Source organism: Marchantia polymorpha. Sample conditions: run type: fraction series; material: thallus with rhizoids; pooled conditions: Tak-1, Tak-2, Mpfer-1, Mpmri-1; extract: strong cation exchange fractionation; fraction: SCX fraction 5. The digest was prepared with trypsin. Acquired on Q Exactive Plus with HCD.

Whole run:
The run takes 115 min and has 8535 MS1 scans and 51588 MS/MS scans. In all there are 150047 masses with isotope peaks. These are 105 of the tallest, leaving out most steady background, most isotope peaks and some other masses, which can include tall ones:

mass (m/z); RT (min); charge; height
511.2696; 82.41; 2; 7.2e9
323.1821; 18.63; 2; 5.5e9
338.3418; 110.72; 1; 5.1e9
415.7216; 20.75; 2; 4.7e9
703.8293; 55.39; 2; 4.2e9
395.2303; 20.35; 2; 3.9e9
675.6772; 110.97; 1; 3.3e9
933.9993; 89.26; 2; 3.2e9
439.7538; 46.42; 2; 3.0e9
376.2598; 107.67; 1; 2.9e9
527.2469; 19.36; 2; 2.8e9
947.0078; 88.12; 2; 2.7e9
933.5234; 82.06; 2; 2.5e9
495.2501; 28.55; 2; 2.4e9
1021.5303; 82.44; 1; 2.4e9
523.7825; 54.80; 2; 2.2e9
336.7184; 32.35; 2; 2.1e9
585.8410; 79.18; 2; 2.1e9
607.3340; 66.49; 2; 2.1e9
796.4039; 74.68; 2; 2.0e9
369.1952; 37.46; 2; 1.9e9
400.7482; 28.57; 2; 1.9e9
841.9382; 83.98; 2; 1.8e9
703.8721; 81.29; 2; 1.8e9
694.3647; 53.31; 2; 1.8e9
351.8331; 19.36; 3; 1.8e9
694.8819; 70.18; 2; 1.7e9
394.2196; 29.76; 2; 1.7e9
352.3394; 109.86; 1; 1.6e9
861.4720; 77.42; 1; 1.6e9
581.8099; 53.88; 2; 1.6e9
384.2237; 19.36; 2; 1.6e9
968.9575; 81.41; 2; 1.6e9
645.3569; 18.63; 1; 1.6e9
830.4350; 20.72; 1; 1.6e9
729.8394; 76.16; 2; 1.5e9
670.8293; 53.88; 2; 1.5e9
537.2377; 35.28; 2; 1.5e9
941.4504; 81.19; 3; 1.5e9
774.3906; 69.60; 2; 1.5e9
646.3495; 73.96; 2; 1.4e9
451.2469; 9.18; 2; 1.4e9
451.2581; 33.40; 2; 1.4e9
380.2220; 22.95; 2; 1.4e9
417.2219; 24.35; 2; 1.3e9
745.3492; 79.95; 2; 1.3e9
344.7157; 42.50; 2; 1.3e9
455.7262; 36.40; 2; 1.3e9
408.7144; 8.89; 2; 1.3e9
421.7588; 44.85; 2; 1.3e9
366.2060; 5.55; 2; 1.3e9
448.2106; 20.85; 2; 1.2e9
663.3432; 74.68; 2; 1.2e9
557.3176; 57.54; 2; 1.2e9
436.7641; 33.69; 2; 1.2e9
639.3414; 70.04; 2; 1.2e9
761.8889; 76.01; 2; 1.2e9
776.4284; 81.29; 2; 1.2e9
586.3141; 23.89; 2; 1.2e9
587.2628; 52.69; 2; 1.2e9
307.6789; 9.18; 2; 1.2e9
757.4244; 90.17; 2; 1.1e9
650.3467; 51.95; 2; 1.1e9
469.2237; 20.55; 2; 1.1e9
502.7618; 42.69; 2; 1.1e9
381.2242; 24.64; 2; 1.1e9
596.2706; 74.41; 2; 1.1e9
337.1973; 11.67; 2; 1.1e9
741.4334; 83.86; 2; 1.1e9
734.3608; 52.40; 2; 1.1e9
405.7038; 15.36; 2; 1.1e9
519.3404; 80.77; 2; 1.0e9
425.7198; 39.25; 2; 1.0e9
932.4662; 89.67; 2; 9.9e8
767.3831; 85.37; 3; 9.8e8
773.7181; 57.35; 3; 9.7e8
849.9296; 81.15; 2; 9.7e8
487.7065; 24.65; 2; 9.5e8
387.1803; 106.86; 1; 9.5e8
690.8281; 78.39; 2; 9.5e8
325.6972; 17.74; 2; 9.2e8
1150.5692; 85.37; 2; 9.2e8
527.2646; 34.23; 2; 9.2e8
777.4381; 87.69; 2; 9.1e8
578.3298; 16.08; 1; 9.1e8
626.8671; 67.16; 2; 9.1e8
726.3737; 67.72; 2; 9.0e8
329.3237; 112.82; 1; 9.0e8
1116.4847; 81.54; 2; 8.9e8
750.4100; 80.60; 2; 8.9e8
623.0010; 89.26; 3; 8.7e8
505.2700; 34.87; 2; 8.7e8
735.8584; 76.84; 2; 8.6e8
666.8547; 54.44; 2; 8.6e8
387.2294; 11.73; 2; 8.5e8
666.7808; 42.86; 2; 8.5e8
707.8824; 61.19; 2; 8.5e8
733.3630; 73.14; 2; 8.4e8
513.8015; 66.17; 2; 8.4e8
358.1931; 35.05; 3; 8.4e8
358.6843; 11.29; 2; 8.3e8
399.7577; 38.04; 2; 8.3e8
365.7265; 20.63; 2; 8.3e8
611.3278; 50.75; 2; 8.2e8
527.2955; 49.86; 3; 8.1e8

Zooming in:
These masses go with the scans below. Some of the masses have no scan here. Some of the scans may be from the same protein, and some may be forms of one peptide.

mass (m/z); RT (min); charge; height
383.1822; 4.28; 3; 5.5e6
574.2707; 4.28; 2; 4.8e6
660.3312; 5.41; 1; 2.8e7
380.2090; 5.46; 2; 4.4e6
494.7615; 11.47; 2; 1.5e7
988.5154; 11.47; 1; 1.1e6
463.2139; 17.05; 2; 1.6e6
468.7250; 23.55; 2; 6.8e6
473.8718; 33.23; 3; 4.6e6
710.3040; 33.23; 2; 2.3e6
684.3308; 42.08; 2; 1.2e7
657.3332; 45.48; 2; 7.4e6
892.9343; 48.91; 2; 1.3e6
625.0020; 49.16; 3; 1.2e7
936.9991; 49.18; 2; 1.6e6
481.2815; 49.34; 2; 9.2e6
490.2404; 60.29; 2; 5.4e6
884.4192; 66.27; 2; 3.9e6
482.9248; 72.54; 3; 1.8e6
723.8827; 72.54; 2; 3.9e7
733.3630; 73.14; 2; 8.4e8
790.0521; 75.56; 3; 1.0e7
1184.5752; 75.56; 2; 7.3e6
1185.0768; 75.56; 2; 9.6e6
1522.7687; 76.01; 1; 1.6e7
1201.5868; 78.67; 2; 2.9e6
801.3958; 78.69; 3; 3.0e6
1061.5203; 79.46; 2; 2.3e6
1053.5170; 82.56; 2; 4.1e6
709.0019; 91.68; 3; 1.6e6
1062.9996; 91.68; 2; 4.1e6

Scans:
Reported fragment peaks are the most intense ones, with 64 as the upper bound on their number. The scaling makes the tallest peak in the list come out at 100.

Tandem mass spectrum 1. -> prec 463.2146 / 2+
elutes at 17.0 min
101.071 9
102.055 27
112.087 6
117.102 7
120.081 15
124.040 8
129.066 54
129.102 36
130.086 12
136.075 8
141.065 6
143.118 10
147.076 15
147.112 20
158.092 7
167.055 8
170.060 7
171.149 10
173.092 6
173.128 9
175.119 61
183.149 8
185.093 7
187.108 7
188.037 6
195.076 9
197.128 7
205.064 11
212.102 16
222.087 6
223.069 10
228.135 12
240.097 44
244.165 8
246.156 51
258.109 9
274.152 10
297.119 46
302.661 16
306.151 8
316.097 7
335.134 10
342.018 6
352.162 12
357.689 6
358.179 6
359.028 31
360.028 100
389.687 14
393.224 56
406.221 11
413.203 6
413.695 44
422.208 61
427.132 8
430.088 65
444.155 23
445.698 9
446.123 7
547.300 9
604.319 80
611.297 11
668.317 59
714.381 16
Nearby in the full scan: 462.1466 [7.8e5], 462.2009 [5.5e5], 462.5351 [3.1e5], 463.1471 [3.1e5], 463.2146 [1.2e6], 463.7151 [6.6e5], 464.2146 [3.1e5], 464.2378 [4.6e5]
Peak labels:
mz,ion
175.119,y1 +R
246.156,y2 +A
393.224,y3 +F
611.297,y5 +M(+15.99)A
306.151,y5^2
668.317,y6 +G
258.109,b2 +EQ
158.092,y1-NH3
547.300,y5-CH4SO
274.152,y5-CH4SO^2
604.319,y6-CH4SO
240.097,b2-H2O
297.119,b3-H2O
444.155,b4-H2O
102.055,a1
101.071,imm. Q
112.087,imm. R-NH3
120.081,imm. F
Candidate: EQGM(+15.99)AFAR
Certainty: 98%
Protein: COP1-interacting protein 7 (MARPO_0190s0014, A0A2R6W183)

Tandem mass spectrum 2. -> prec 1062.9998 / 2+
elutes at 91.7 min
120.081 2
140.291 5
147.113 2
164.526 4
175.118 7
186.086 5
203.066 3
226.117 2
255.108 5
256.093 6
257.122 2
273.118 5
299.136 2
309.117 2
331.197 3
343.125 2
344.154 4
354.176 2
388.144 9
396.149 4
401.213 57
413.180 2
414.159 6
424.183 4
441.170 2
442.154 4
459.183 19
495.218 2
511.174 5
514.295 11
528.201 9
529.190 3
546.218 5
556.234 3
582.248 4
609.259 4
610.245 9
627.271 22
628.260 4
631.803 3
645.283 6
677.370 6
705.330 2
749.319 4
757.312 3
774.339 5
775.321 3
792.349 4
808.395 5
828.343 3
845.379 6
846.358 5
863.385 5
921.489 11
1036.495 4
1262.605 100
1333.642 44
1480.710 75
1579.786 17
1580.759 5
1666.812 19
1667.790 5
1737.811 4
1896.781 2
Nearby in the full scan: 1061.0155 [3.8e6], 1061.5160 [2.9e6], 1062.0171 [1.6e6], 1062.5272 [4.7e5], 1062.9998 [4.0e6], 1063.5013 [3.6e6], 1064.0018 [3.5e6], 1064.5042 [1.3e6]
Peak labels:
mz,ion
175.118,y1 +R
401.213,y3 +PE
514.295,y4 +I
677.370,y5 +Y
808.395,y6 +M
921.489,y7 +L
1036.495,y8 +D
1262.605,y10 +PE
631.803,y10^2
1333.642,y11 +A
1480.710,y12 +F
1579.786,y13 +V
1666.812,y14 +S
203.066,b2 +DS
388.144,b4 +AN
459.183,b5 +A
546.218,b6 +S
645.283,b7 +V
792.349,b8 +F
863.385,b9 +A
256.093,b3-H2O
441.170,b5-H2O
442.154,b5-NH3
528.201,b6-H2O
529.190,b6-NH3
627.271,b7-H2O
628.260,b7-NH3
774.339,b8-H2O
775.321,b8-NH3
845.379,b9-H2O
846.358,b9-NH3
186.086,internal-AN
255.108,internal-SAN-H2O
257.122,internal-ANA
273.118,internal-SAN
344.154,internal-SANA
749.319,internal-PEDLMY
120.081,imm. F
Candidate: DSANASVFAPEDLMYIPER
Certainty: 99%
Protein: COP1-interacting protein 7 (MARPO_0190s0014, A0A2R6W183)

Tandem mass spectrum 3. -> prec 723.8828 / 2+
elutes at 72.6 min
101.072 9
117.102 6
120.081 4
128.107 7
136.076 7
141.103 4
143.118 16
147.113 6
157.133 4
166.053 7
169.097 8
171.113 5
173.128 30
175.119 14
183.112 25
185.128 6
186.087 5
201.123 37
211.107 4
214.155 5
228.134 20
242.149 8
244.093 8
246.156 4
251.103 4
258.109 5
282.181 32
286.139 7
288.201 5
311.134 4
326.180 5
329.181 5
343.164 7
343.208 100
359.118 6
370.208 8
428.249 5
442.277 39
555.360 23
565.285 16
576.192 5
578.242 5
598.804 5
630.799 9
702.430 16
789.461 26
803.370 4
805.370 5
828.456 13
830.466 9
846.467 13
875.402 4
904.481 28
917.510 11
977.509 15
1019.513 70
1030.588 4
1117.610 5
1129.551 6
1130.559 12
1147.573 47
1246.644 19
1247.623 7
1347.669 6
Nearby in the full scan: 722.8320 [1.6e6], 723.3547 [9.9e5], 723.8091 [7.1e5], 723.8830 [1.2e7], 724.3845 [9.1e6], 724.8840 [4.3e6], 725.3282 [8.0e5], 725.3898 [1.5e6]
Peak labels:
mz,ion
175.119,y1 +R
246.156,y2 +A
343.208,y3 +P
442.277,y4 +V
555.360,y5 +I
702.430,y6 +F
789.461,y7 +S
904.481,y8 +D
1019.513,y9 +D
1147.573,y10 +Q
1246.644,y11 +V
201.123,b2 +VT
428.249,b4 +VQ
326.180,y3-NH3
1129.551,y10-H2O
565.285,y10-H2O^2
183.112,b2-H2O
282.181,b3-H2O
173.128,a2
141.103,internal-PA-CO
169.097,internal-PA
228.134,internal-VQ
244.093,internal-QD
329.181,internal-TVQ
359.118,internal-QDD
101.072,imm. Q
120.081,imm. F
Candidate: VTVQDDSFIVPAR
Certainty: 99%
Protein: COP1-interacting protein 7 (MARPO_0190s0014, A0A2R6W183)

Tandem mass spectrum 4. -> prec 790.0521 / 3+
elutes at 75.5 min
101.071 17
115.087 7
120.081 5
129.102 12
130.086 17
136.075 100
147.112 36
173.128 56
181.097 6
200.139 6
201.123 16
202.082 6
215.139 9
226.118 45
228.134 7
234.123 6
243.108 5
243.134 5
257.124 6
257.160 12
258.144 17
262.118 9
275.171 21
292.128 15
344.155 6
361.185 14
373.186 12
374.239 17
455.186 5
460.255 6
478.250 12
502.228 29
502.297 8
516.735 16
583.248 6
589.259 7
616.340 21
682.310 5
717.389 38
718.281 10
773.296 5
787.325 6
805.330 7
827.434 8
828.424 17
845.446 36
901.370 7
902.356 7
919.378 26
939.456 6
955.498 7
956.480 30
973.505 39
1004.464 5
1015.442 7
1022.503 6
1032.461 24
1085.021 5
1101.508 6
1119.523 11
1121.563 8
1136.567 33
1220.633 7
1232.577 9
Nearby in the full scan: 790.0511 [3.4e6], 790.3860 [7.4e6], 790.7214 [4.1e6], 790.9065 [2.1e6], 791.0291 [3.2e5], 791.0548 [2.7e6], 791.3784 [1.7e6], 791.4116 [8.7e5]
Peak labels:
mz,ion
147.112,y1 +K
275.171,y2 +Q
374.239,y3 +V
502.297,y4 +Q
616.340,y5 +N
717.389,y6 +T
845.446,y7 +Q
973.505,y8 +Q
1136.567,y9 +Y
201.123,b2 +SL
1232.577,b11
129.102,y1-H2O
130.086,y1-NH3
257.160,y2-H2O
258.144,y2-NH3
827.434,y7-H2O
828.424,y7-NH3
955.498,y8-H2O
956.480,y8-NH3
478.250,y8-H2O^2
173.128,a2
200.139,internal-NL-CO
202.082,internal-SN
226.118,internal-PQ
228.134,internal-NL
243.108,internal-NQ
257.124,internal-QQ
292.128,internal-YQ
344.155,internal-QTN
373.186,internal-PQF
502.228,internal-PQFE
589.259,internal-PQFES
101.071,imm. Q
120.081,imm. F
136.075,imm. Y
Candidate: SLPQFESESNLYQQTNQVQK
Certainty: 98%
Protein: COP1-interacting protein 7 (MARPO_0190s0014, A0A2R6W183)

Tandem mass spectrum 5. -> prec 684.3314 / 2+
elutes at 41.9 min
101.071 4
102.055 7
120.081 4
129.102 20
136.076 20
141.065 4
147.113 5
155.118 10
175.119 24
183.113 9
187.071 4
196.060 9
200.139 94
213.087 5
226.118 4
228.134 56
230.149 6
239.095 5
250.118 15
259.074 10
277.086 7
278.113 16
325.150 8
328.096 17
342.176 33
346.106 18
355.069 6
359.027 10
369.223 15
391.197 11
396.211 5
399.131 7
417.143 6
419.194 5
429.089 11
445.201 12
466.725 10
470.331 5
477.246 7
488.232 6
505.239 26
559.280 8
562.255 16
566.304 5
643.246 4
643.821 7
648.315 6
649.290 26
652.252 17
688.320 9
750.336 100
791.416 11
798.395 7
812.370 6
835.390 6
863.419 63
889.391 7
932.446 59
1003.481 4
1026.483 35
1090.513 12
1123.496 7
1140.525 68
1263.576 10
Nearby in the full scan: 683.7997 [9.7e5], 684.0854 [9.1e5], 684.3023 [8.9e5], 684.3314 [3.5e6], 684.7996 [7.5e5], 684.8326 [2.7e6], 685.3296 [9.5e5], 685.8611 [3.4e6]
Peak labels:
mz,ion
175.119,y1 +R
562.255,y5
649.290,y6 +S
325.150,y6^2
750.336,y7 +T
1026.483,y9 +YI
1140.525,y10 +N
228.134,b2 +NI
342.176,b3 +N
505.239,b4 +Y
863.419,b8
1123.496,y10-NH3
932.446,b9-H2O
200.139,a2
477.246,a4
250.118,internal-NY-CO
278.113,internal-NY
391.197,internal-INY
101.071,imm. Q
136.076,imm. Y
Candidate: NINYITSGSQDR
Certainty: 99%
Protein: COP1-interacting protein 7 (MARPO_0190s0014, A0A2R6W183)

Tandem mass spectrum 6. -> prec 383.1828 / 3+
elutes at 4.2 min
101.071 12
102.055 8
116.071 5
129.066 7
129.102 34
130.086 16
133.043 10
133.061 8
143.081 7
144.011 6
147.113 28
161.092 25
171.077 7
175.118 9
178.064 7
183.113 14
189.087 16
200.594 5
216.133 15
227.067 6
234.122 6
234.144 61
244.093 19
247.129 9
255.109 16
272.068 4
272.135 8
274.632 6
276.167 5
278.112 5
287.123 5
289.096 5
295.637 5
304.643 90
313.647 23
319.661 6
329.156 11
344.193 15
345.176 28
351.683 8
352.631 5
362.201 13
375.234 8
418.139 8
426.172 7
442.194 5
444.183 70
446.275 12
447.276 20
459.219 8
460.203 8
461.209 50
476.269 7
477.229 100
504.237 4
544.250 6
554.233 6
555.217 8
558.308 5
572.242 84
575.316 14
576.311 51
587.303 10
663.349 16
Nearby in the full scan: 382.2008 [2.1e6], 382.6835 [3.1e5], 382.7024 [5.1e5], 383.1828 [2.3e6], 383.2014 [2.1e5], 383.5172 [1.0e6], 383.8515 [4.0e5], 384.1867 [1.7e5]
Peak labels:
mz,ion
147.113,y1 +K
234.144,y2 +S
362.201,y3 +Q
477.229,y4 +D
272.135,b2 +DR
329.156,b3 +G
444.183,b4 +D
572.242,b5 +Q
129.102,y1-H2O
130.086,y1-NH3
216.133,y2-H2O
344.193,y3-H2O
345.176,y3-NH3
459.219,y4-H2O
460.203,y4-NH3
255.109,b2-NH3
426.172,b4-H2O
554.233,b5-H2O
555.217,b5-NH3
278.112,b5-NH3^2
544.250,a5
244.093,internal-DQ
101.071,imm. Q
Candidate: DRGDQVDQSK
Certainty: 99%
Protein: COP1-interacting protein 7 (MARPO_0190s0014, A0A2R6W183)

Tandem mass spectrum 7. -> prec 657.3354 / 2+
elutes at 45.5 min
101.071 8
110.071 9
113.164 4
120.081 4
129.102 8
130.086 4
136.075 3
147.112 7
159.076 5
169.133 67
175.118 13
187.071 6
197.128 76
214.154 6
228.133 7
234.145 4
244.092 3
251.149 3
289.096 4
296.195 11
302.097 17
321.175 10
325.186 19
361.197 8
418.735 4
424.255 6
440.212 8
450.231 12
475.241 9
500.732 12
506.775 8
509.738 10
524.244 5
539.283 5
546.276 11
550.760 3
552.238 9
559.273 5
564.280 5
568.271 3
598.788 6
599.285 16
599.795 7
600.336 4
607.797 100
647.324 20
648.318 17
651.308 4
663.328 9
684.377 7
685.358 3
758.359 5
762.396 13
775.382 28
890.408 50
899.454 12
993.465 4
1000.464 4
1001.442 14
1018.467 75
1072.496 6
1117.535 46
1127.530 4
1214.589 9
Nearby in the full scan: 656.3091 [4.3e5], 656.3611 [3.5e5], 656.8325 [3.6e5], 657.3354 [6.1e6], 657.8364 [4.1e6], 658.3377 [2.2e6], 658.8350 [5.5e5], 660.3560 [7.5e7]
Peak labels:
mz,ion
175.118,y1 +R
361.197,y2 +W
475.241,y3 +N
546.276,y4 +A
647.324,y5 +T
775.382,y6 +Q
890.408,y7 +D
1018.467,y8 +Q
509.738,y8^2
1117.535,y9 +V
559.273,y9^2
1214.589,y10 +P
607.797,y10^2
197.128,b2 +VP
296.195,b3 +V
424.255,b4 +Q
539.283,b5 +D
758.359,y6-NH3
1000.464,y8-H2O
1001.442,y8-NH3
500.732,y8-H2O^2
550.760,y9-NH3^2
598.788,y10-H2O^2
599.285,y10-NH3^2
169.133,a2
228.133,internal-VQ
244.092,internal-QD
325.186,internal-PVQ
440.212,internal-PVQD
568.271,internal-PVQDQ
101.071,imm. Q
Candidate: VPVQDQTANWR
Certainty: 99%
Protein: COP1-interacting protein 7 (MARPO_0190s0014, A0A2R6W183)
Likely co-fragmented peptide: DADLHVNLDSSK [z=2] - y1 147.112, b2 187.071, y2 234.145, b3 302.097, y3 321.175, b5 552.238, b6 651.308, y6 663.328, y7 762.396, y8 899.454, b9 993.465

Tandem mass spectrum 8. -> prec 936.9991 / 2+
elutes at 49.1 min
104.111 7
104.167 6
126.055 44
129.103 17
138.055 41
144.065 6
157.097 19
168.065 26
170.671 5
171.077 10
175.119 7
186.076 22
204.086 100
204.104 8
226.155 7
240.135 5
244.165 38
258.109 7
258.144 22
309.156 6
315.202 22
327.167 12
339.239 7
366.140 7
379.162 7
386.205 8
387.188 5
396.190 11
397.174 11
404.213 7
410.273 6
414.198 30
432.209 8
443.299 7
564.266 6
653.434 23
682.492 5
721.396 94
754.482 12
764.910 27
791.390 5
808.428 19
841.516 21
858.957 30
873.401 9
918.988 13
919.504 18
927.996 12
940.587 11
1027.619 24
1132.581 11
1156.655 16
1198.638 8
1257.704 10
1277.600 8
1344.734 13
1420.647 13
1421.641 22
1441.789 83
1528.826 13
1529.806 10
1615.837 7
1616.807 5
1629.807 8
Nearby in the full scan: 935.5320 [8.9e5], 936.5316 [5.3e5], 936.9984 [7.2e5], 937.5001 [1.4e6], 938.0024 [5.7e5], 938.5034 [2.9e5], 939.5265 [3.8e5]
Peak labels:
mz,ion
244.165,y2 +PK
315.202,y3 +A
443.299,y4 +K
653.434,y6 +PL
754.482,y7 +T
841.516,y8 +S
940.587,y9 +V
1027.619,y10 +S
1156.655,y11 +E
1257.704,y12 +T
1344.734,y13 +S
1441.789,y14 +P
721.396,y14^2
1528.826,y15 +S
764.910,y15^2
1615.837,y16 +S
808.428,y16^2
858.957,y17^2 +T
157.097,b2 +GV
258.144,b3 +T
432.209,b5 +SS
1629.807,b17
226.155,y2-H2O
240.135,b3-H2O
327.167,b4-H2O
414.198,b5-H2O
129.103,a2
404.213,a5
927.996,precursor-H2O^2
339.239,internal-PLK
410.273,internal-PLKA
Candidate: GVTSSPSTESVSTPLKAPK
Certainty: 99%
Protein: COP1-interacting protein 7 (MARPO_0190s0014, A0A2R6W183)

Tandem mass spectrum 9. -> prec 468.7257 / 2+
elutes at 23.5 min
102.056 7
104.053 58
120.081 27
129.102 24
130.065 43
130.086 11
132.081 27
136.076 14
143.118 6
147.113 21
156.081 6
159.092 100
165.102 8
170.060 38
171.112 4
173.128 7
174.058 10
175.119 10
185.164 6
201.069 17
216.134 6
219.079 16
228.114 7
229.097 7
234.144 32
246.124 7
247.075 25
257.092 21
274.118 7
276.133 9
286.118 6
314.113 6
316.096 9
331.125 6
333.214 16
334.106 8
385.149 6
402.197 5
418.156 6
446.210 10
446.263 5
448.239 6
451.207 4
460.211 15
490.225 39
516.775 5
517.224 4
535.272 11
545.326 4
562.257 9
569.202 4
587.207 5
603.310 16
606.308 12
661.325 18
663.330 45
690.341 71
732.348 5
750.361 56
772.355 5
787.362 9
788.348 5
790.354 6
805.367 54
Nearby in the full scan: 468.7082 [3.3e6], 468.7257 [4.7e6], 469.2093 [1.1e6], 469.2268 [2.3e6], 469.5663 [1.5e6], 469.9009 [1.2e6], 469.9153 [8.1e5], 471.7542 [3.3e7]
Peak labels:
mz,ion
147.113,y1 +K
234.144,y2 +S
333.214,y3 +V
448.239,y4 +D
535.272,y5 +S
606.308,y6 +A
663.330,y7 +G
750.361,y8 +S
274.118,b2 +WS
129.102,y1-H2O
130.086,y1-NH3
216.134,y2-H2O
732.348,y8-H2O
246.124,a2
460.211,precursor-NH3^2
331.125,internal-GASD
159.092,imm. W
Candidate: WSGASDVSK
Certainty: 99%
Protein: COP1-interacting protein 7 (MARPO_0190s0014, A0A2R6W183)

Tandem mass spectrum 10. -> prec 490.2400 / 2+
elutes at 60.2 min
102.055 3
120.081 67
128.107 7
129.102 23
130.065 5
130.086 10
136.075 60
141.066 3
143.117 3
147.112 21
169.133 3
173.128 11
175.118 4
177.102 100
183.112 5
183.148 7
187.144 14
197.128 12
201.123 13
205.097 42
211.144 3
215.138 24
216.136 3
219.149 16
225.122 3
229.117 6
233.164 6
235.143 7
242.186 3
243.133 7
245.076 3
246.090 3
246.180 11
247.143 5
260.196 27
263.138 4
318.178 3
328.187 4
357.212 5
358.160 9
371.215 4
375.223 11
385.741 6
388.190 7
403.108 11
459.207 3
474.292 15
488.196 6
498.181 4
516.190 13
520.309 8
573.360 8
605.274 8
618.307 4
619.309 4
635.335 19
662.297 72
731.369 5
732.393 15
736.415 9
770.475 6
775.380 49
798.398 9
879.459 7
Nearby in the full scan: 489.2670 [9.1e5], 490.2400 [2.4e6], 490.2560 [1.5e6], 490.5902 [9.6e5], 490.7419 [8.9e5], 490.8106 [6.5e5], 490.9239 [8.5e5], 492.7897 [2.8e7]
Peak labels:
mz,ion
147.112,y1 +K
260.196,y2 +L
375.223,y3 +D
605.274,y5 +DD
662.297,y6 +G
775.380,y7 +L
388.190,y7^2
205.097,b2 +GF
318.178,b3 +L
129.102,y1-H2O
130.086,y1-NH3
242.186,y2-H2O
357.212,y3-H2O
177.102,a2
201.123,internal-DL-CO
229.117,internal-DL
403.108,internal-GDDD
120.081,imm. F
Candidate: GFLGDDDLK
Certainty: 99%
Protein: COP1-interacting protein 7 (MARPO_0190s0014, A0A2R6W183)

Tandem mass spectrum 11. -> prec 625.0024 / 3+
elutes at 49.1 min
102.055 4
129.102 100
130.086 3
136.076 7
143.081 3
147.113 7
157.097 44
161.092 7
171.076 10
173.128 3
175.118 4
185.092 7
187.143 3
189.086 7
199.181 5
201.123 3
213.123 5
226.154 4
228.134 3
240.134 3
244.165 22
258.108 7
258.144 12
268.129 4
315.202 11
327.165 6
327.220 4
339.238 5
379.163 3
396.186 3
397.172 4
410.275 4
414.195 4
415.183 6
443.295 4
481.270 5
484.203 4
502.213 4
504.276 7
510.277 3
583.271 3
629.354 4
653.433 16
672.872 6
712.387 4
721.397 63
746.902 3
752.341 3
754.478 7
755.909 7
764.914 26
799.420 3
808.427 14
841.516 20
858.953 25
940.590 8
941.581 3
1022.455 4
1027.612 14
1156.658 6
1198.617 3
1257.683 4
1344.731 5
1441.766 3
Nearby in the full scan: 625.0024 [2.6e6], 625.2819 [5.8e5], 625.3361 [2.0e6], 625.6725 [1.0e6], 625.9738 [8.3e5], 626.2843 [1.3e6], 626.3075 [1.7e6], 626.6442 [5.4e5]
The same neutral mass as scan 8, at another charge and at about the same time. Shared peaks include that scan's y9, y10, y11, y13, y14^2, y15^2, y16^2 and y17^2.
Peak labels:
mz,ion
147.113,y1 +K
244.165,y2 +P
315.202,y3 +A
443.295,y4 +K
653.433,y6 +PL
327.220,y6^2
754.478,y7 +T
841.516,y8 +S
940.590,y9 +V
1027.612,y10 +S
1156.658,y11 +E
629.354,y12^2 +T
1344.731,y13 +S
672.872,y13^2
721.397,y14^2 +P
764.914,y15^2 +S
808.427,y16^2 +S
858.953,y17^2 +T
157.097,b2 +GV
258.144,b3 +T
130.086,y1-NH3
226.154,y2-H2O
712.387,y14-H2O^2
755.909,y15-H2O^2
799.420,y16-H2O^2
240.134,b3-H2O
327.165,b4-H2O
414.195,b5-H2O
129.102,a2
161.092,internal-TS-CO
171.076,internal-TS-H2O
173.128,internal-VT-CO
185.092,internal-SP
189.086,internal-TS
201.123,internal-VT
339.238,internal-PLK
410.275,internal-PLKA
415.183,internal-PSTE
502.213,internal-PSTES
102.055,imm. E
Candidate: GVTSSPSTESVSTPLKAPK
Certainty: 99%
Protein: COP1-interacting protein 7 (MARPO_0190s0014, A0A2R6W183)

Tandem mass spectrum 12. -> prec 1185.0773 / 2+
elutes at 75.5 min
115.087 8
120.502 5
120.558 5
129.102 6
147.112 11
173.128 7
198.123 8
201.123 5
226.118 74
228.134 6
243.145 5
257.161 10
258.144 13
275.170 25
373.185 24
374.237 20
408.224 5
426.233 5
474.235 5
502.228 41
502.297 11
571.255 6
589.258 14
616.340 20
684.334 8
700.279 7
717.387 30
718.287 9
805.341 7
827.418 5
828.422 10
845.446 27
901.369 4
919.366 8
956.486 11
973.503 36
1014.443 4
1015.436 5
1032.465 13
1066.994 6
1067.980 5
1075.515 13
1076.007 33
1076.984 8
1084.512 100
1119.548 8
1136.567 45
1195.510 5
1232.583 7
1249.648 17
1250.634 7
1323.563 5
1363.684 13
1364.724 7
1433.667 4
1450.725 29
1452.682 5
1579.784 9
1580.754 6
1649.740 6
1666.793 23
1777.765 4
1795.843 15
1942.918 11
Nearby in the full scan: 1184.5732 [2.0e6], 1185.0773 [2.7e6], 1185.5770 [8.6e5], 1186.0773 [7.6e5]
Peak labels:
mz,ion
147.112,y1 +K
275.170,y2 +Q
374.237,y3 +V
502.297,y4 +Q
616.340,y5 +N
717.387,y6 +T
845.446,y7 +Q
973.503,y8 +Q
1136.567,y9 +Y
1249.648,y10 +L
1363.684,y11 +N
1450.725,y12 +S
1666.793,y14 +SE
1795.843,y15 +E
1942.918,y16 +F
1084.512,y18^2 +PQ
201.123,b2 +SL
426.233,b4 +PQ
1232.583,b11
129.102,y1-H2O
257.161,y2-H2O
258.144,y2-NH3
828.422,y7-NH3
1119.548,y9-NH3
1075.515,y18-H2O^2
1076.007,y18-NH3^2
408.224,b4-H2O
684.334,b6-H2O
173.128,a2
198.123,internal-PQ-CO
226.118,internal-PQ
228.134,internal-NL
373.185,internal-PQF
502.228,internal-PQFE
589.258,internal-PQFES
Candidate: SLPQFESESNLYQQTNQVQK as its M+1 isotope
Certainty: 99%
Protein: COP1-interacting protein 7 (MARPO_0190s0014, A0A2R6W183)

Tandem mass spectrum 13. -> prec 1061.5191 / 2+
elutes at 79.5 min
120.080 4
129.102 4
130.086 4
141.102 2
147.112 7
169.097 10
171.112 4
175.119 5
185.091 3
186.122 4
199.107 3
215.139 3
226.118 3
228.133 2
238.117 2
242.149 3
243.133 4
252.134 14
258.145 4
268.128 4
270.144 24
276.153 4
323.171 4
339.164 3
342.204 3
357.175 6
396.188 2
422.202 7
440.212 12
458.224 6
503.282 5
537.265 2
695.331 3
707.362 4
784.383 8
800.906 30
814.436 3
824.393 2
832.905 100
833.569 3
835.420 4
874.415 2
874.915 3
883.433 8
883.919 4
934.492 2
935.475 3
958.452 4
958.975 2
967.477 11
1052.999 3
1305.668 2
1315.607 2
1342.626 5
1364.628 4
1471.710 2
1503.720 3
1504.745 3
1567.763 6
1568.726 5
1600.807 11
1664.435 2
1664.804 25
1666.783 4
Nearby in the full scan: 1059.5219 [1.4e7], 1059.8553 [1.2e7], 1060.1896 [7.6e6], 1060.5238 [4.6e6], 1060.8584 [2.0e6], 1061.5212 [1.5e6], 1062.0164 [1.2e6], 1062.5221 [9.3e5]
Peak labels:
mz,ion
147.112,y1 +K
276.153,y2 +E
503.282,y4 +NI
707.362,y6 +GF
835.420,y7 +Q
934.492,y8 +V
1342.626,y12
1567.763,y14 +PQ
784.383,y14^2
1664.804,y15 +P
832.905,y15^2
883.433,y16^2 +T
967.477,y18^2 +PA
357.175,b4
458.224,b5 +T
129.102,y1-H2O
130.086,y1-NH3
1600.807,y15-CH4SO
800.906,y15-CH4SO^2
824.393,y15-NH3^2
874.415,y16-H2O^2
874.915,y16-NH3^2
935.475,y18-CH4SO^2
958.975,y18-NH3^2
268.128,b3-H2O
339.164,b4-H2O
440.212,b5-H2O
537.265,b6-H2O
258.145,a3
1052.999,precursor-NH3^2
141.102,internal-PA-CO
169.097,internal-PA
171.112,internal-TP-CO
185.091,internal-SP
199.107,internal-TP
215.139,internal-IE-CO
226.118,internal-PQ
228.133,internal-VQ
243.133,internal-IE
252.134,internal-PAT-H2O
270.144,internal-PAT
323.171,internal-PPQ
120.080,imm. F
Candidate: TSPATPPQGGFM(+15.99)VQGFNIEK
Certainty: 99%
Protein: COP1-interacting protein 7 (MARPO_0190s0014, A0A2R6W183)

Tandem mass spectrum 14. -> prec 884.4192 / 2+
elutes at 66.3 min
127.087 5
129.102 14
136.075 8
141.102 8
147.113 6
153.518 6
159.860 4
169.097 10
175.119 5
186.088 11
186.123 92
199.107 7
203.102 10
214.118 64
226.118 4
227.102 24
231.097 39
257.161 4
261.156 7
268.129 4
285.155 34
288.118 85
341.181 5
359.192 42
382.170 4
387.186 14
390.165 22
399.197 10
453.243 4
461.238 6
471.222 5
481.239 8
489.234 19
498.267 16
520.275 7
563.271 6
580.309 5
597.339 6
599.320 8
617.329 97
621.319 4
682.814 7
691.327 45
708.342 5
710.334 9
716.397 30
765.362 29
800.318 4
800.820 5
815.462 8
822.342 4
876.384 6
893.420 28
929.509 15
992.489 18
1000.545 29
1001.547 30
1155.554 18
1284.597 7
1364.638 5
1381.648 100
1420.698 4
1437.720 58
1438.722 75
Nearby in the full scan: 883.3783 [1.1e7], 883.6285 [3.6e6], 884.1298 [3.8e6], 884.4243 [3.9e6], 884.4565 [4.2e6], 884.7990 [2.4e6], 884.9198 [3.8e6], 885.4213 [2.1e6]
Peak labels:
mz,ion
175.119,y1 +R
708.342,y6
765.362,y7 +G
893.420,y8 +Q
992.489,y9 +V
1155.554,y10 +Y
1284.597,y11 +E
1381.648,y12 +P
691.327,y12^2
231.097,b2 +TE
288.118,b3 +G
387.186,b4 +V
682.814,y12-NH3^2
203.102,a2
359.192,a4
285.155,internal-VQG
390.165,internal-PEY
489.234,internal-VPEY
136.075,imm. Y
Candidate: TEGVPEYVQGSANFNR
Certainty: 99%
Protein: COP1-interacting protein 7 (MARPO_0190s0014, A0A2R6W183)

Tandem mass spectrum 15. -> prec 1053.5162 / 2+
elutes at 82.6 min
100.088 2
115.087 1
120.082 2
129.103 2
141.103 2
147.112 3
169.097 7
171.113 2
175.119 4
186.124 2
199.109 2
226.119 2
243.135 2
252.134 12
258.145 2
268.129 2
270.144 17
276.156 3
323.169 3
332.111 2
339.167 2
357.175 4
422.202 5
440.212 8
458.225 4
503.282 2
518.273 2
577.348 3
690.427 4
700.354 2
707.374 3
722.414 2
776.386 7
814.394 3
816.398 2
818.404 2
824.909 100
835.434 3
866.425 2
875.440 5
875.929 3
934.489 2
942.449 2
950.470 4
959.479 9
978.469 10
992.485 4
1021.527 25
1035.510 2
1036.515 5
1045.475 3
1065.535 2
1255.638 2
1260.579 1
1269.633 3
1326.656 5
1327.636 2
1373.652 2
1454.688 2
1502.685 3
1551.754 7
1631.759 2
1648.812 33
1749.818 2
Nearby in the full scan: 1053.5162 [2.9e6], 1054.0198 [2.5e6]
Against scan 13, this peptide measures about 16.01 Da lighter. Recurring here: scan 13's b4, b5, y1, y2, y4, y6, y7 and y8. Moved by the same mass, divided by the ion's charge: scan 13's y14 to 1551.754, y14^2 to 776.386, y15 to 1648.812, y15^2 to 824.909, y16^2 to 875.440.
Peak labels:
mz,ion
147.112,y1 +K
276.156,y2 +E
503.282,y4 +NI
707.374,y6 +GF
835.434,y7 +Q
934.489,y8 +V
1065.535,y9 +M
1269.633,y11 +GF
1326.656,y12 +G
1454.688,y13 +Q
1551.754,y14 +P
776.386,y14^2
1648.812,y15 +P
824.909,y15^2
875.440,y16^2 +T
959.479,y18^2 +PA
357.175,b4
458.225,b5 +T
129.103,y1-H2O
818.404,y7-NH3
1631.759,y15-NH3
816.398,y15-NH3^2
866.425,y16-H2O^2
950.470,y18-H2O^2
268.129,b3-H2O
339.167,b4-H2O
440.212,b5-H2O
258.145,a3
141.103,internal-PA-CO
169.097,internal-PA
171.113,internal-TP-CO
199.109,internal-TP
226.119,internal-PQ
243.135,internal-IE
252.134,internal-PAT-H2O
270.144,internal-PAT
323.169,internal-PPQ
120.082,imm. F
Candidate: TSPATPPQGGFMVQGFNIEK
Certainty: 99%
Protein: COP1-interacting protein 7 (MARPO_0190s0014, A0A2R6W183)

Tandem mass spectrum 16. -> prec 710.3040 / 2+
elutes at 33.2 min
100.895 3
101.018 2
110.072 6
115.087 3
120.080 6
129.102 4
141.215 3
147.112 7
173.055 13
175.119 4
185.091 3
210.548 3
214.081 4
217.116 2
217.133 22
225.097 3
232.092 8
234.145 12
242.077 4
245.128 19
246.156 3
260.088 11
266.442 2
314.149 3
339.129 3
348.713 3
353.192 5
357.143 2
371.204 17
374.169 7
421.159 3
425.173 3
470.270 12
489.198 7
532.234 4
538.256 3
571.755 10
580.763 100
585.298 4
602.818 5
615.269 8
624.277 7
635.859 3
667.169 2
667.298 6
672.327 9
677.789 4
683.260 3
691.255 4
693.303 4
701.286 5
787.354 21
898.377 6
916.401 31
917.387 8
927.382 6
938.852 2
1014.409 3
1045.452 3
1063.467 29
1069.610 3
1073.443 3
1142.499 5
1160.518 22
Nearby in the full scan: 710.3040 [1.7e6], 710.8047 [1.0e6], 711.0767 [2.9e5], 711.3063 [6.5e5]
Peak labels:
mz,ion
147.112,y1 +K
234.145,y2 +S
371.204,y3 +H
470.270,y4 +V
585.298,y5 +D
672.327,y6 +S
787.354,y7 +D
916.401,y8 +E
1063.467,y9 +F
532.234,y9^2
1160.518,y10 +P
580.763,y10^2
624.277,y11^2 +S
173.055,b2 +DG
260.088,b3 +S
357.143,b4 +P
129.102,y1-H2O
217.116,y2-NH3
353.192,y3-H2O
898.377,y8-H2O
1045.452,y9-H2O
1142.499,y10-H2O
571.755,y10-H2O^2
615.269,y11-H2O^2
242.077,b3-H2O
339.129,b4-H2O
232.092,a3
185.091,internal-SP
217.133,internal-PF-CO
225.097,internal-HS
245.128,internal-PF
374.169,internal-PFE
489.198,internal-PFED
691.255,internal-PFEDSD
110.072,imm. H
120.080,imm. F
Candidate: DGSPFEDSDVHSK
Certainty: 99%
Protein: COP1-interacting protein 7 (MARPO_0190s0014, A0A2R6W183)

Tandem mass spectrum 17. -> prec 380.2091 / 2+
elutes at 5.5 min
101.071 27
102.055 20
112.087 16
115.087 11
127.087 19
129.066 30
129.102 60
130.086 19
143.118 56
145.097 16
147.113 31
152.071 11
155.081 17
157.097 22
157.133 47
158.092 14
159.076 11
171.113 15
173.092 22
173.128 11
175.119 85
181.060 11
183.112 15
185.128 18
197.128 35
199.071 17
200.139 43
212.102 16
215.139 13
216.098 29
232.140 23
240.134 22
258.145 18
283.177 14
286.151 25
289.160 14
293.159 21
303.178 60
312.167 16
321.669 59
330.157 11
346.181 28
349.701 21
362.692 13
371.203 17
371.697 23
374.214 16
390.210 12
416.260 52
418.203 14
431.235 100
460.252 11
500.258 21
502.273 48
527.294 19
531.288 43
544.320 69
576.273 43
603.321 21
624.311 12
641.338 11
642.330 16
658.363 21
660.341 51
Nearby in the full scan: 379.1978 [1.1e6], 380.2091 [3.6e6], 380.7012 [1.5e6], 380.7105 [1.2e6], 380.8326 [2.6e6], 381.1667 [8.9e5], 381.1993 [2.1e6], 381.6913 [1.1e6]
Peak labels:
mz,ion
175.119,y1 +R
232.140,y2 +G
303.178,y3 +A
374.214,y4 +A
431.235,y5 +G
502.273,y6 +A
603.321,y7 +T
660.341,y8 +G
157.097,b2 +VG
258.145,b3 +T
158.092,y1-NH3
286.151,y3-NH3
293.159,y7-H2O^2
642.330,y8-H2O
321.669,y8-H2O^2
240.134,b3-H2O
129.102,a2
371.203,precursor-H2O^2
371.697,precursor-NH3^2
101.071,internal-AG-CO
129.066,internal-AG
145.097,internal-TA-CO
155.081,internal-TA-H2O
159.076,internal-GT
173.092,internal-TA
112.087,imm. R-NH3
Candidate: VGTAGAAGR
Certainty: 99%
Protein: COP1-interacting protein 7 (MARPO_0190s0014, A0A2R6W183)

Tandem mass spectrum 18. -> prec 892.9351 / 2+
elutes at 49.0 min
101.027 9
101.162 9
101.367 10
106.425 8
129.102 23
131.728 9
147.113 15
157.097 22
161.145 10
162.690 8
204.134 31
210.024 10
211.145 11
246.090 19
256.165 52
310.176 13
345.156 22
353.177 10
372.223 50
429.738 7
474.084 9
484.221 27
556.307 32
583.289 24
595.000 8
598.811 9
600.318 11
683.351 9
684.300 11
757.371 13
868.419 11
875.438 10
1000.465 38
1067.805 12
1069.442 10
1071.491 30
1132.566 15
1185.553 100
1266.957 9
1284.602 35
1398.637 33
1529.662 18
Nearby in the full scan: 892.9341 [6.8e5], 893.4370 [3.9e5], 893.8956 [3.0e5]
Peak labels:
mz,ion
147.113,y1 +K
204.134,y2 +G
372.223,y4 +PA
556.307,y6 +PS
757.371,y8 +NS
1000.465,y10 +DQ
1071.491,y11 +A
1185.553,y12 +N
1284.602,y13 +V
1398.637,y14 +N
157.097,b2 +GV
256.165,b3 +V
600.318,b6 +MNV
868.419,y9-NH3
484.221,b5-NH3
583.289,b6-NH3
129.102,a2
246.090,internal-MN
345.156,internal-VMN
Candidate: GVVMNVNADQNSPSPAGK
Certainty: 99%
Protein: COP1-interacting protein 7 (MARPO_0190s0014, A0A2R6W183)

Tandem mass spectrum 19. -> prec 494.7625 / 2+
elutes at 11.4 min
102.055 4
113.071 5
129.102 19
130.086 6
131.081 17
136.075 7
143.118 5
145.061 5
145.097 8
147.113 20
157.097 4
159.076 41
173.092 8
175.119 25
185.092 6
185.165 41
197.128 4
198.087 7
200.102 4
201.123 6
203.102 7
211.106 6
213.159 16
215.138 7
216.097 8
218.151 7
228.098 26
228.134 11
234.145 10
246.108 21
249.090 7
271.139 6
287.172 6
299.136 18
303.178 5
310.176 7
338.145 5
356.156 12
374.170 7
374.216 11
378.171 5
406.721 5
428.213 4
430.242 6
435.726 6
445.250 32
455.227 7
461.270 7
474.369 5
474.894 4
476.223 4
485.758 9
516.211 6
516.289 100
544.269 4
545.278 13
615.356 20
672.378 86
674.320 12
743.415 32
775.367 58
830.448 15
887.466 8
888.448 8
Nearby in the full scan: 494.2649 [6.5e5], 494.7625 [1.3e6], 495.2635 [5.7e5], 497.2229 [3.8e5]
Peak labels:
mz,ion
175.119,y1 +R
303.178,y2 +Q
374.216,y3 +A
445.250,y4 +A
516.289,y5 +A
615.356,y6 +V
672.378,y7 +G
743.415,y8 +A
830.448,y9 +S
887.466,y10 +G
159.076,b2 +TG
246.108,b3 +S
374.170,b5 +AG
544.269,b7 +VA
406.721,y9-H2O^2
435.726,y10-NH3^2
228.098,b3-H2O
299.136,b4-H2O
356.156,b5-H2O
455.227,b6-H2O
131.081,a2
485.758,precursor-H2O^2
129.102,internal-GV-CO
145.061,internal-GS
157.097,internal-GV
198.087,internal-GSA-H2O
200.102,internal-AQ
216.097,internal-GSA
228.134,internal-AGV
271.139,internal-AAQ
Candidate: TGSAGVAAAQR
Certainty: 99%
Protein: COP1-interacting protein 7 (MARPO_0190s0014, A0A2R6W183)

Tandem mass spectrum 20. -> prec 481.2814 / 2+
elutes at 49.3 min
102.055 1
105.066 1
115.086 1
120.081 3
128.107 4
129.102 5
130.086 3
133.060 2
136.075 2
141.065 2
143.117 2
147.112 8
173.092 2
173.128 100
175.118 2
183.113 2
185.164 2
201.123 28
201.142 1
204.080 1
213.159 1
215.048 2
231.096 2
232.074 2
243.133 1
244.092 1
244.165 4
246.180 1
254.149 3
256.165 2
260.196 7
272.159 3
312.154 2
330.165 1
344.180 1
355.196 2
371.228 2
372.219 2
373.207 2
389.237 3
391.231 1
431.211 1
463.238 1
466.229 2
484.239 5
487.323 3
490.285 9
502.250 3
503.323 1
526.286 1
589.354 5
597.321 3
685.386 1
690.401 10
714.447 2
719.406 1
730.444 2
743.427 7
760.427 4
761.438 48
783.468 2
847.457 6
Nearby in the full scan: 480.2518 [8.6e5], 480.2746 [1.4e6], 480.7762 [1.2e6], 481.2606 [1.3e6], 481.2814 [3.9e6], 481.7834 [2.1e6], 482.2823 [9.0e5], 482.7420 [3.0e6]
Peak labels:
mz,ion
147.112,y1 +K
260.196,y2 +L
389.237,y3 +E
490.285,y4 +T
589.354,y5 +V
690.401,y6 +T
761.438,y7 +A
201.123,b2 +SI
272.159,b3 +A
373.207,b4 +T
129.102,y1-H2O
130.086,y1-NH3
371.228,y3-H2O
743.427,y7-H2O
183.113,b2-H2O
254.149,b3-H2O
355.196,b4-H2O
173.128,a2
244.165,a3
173.092,internal-AT
231.096,internal-TE
243.133,internal-EL
312.154,internal-VTE-H2O
330.165,internal-VTE
344.180,internal-TEL
431.211,internal-TVTE
102.055,imm. E
Candidate: SIATVTELK
Certainty: 99%
Protein: COP1-interacting protein 7 (MARPO_0190s0014, A0A2R6W183)

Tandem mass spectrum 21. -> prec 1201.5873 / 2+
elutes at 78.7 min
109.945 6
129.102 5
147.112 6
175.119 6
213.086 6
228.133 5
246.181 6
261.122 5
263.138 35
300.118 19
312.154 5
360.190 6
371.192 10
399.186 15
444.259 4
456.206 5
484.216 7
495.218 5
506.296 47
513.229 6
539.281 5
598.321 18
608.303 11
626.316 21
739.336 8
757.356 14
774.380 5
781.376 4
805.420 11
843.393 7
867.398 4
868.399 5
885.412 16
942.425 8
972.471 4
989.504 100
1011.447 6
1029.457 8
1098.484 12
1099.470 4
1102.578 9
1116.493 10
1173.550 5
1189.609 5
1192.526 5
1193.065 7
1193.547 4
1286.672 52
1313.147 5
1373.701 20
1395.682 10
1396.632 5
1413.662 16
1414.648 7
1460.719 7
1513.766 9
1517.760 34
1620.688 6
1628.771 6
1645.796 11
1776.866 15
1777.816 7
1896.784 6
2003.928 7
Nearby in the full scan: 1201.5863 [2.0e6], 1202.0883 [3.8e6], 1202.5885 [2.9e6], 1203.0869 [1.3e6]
Peak labels:
mz,ion
147.112,y1 +K
246.181,y2 +V
506.296,y4 +PY
805.420,y7 +GNQ
989.504,y9 +PS
1102.578,y10 +L
1189.609,y11 +S
1286.672,y12 +P
1373.701,y13 +S
1460.719,y14 +S
1517.760,y15 +G
1645.796,y16 +Q
1776.866,y17 +M
300.118,b3 +SPD
399.186,b4 +V
456.206,b5 +G
513.229,b6 +G
626.316,b7 +L
757.356,b8 +M
885.412,b9 +Q
942.425,b10 +G
1029.457,b11 +S
1116.493,b12 +S
1413.662,b15 +PSL
129.102,y1-H2O
972.471,y9-NH3
1628.771,y16-NH3
495.218,b6-H2O
608.303,b7-H2O
739.336,b8-H2O
867.398,b9-H2O
868.399,b9-NH3
1011.447,b11-H2O
1098.484,b12-H2O
1099.470,b12-NH3
1396.632,b15-NH3
371.192,a4
598.321,a7
1193.065,precursor-NH3^2
213.086,internal-PD
228.133,internal-GGL
261.122,internal-PY
263.138,internal-YV
312.154,internal-PDV
360.190,internal-PYV
484.216,internal-PSGNQ
539.281,internal-PDVGGL
Candidate: SPDVGGLMQGSSPSLPSGNQPYVK
Certainty: 99%
Protein: COP1-interacting protein 7 (MARPO_0190s0014, A0A2R6W183)

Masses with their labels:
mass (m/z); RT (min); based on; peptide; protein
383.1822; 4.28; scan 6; DRGDQVDQSK; COP1-interacting protein 7 (A0A2R6W183)
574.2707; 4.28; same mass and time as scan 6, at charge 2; DRGDQVDQSK; COP1-interacting protein 7 (A0A2R6W183)
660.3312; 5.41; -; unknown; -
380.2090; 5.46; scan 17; VGTAGAAGR; COP1-interacting protein 7 (A0A2R6W183)
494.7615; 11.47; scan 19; TGSAGVAAAQR; COP1-interacting protein 7 (A0A2R6W183)
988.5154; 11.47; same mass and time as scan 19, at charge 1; TGSAGVAAAQR; COP1-interacting protein 7 (A0A2R6W183)
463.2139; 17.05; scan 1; EQGM(+15.99)AFAR; COP1-interacting protein 7 (A0A2R6W183)
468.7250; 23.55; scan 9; WSGASDVSK; COP1-interacting protein 7 (A0A2R6W183)
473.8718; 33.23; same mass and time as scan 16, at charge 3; DGSPFEDSDVHSK; COP1-interacting protein 7 (A0A2R6W183)
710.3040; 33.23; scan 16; DGSPFEDSDVHSK; COP1-interacting protein 7 (A0A2R6W183)
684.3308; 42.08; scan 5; NINYITSGSQDR; COP1-interacting protein 7 (A0A2R6W183)
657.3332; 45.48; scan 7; VPVQDQTANWR; COP1-interacting protein 7 (A0A2R6W183)
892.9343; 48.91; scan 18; GVVMNVNADQNSPSPAGK; COP1-interacting protein 7 (A0A2R6W183)
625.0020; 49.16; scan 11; GVTSSPSTESVSTPLKAPK; COP1-interacting protein 7 (A0A2R6W183)
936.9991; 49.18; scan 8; GVTSSPSTESVSTPLKAPK; COP1-interacting protein 7 (A0A2R6W183)
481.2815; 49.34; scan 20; SIATVTELK; COP1-interacting protein 7 (A0A2R6W183)
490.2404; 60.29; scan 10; GFLGDDDLK; COP1-interacting protein 7 (A0A2R6W183)
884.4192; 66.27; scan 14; TEGVPEYVQGSANFNR; COP1-interacting protein 7 (A0A2R6W183)
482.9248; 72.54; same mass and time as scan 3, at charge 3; VTVQDDSFIVPAR; COP1-interacting protein 7 (A0A2R6W183)
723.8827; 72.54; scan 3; VTVQDDSFIVPAR; COP1-interacting protein 7 (A0A2R6W183)
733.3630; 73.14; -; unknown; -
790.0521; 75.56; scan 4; SLPQFESESNLYQQTNQVQK; COP1-interacting protein 7 (A0A2R6W183)
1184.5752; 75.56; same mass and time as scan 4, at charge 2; SLPQFESESNLYQQTNQVQK; COP1-interacting protein 7 (A0A2R6W183)
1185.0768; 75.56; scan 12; SLPQFESESNLYQQTNQVQK as its M+1 isotope; COP1-interacting protein 7 (A0A2R6W183)
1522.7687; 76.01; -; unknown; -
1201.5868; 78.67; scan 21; SPDVGGLMQGSSPSLPSGNQPYVK; COP1-interacting protein 7 (A0A2R6W183)
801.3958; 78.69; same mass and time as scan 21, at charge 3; SPDVGGLMQGSSPSLPSGNQPYVK; COP1-interacting protein 7 (A0A2R6W183)
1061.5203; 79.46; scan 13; TSPATPPQGGFM(+15.99)VQGFNIEK; COP1-interacting protein 7 (A0A2R6W183)
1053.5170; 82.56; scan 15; TSPATPPQGGFMVQGFNIEK; COP1-interacting protein 7 (A0A2R6W183)
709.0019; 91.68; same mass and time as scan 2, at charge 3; DSANASVFAPEDLMYIPER; COP1-interacting protein 7 (A0A2R6W183)
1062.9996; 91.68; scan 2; DSANASVFAPEDLMYIPER; COP1-interacting protein 7 (A0A2R6W183)

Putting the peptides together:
- Scans 1, 2, 3, 4, 5, 6, 7, 8, 9, 10, 11, 12, 13, 14, 15, 16, 17, 18, 19, 20 and 21: 18 peptides of COP1-interacting protein 7 (MARPO_0190s0014, A0A2R6W183). These scans cover residues 147-166, 207-214, 276-291, 328-336, 590-613, 654-671, 719-730, 812-820, 829-841, 915-934, 946-955, 1018-1041, 1063-1081, 1271-1279, 1293-1303 and 1402-1429 of its 1897 residues.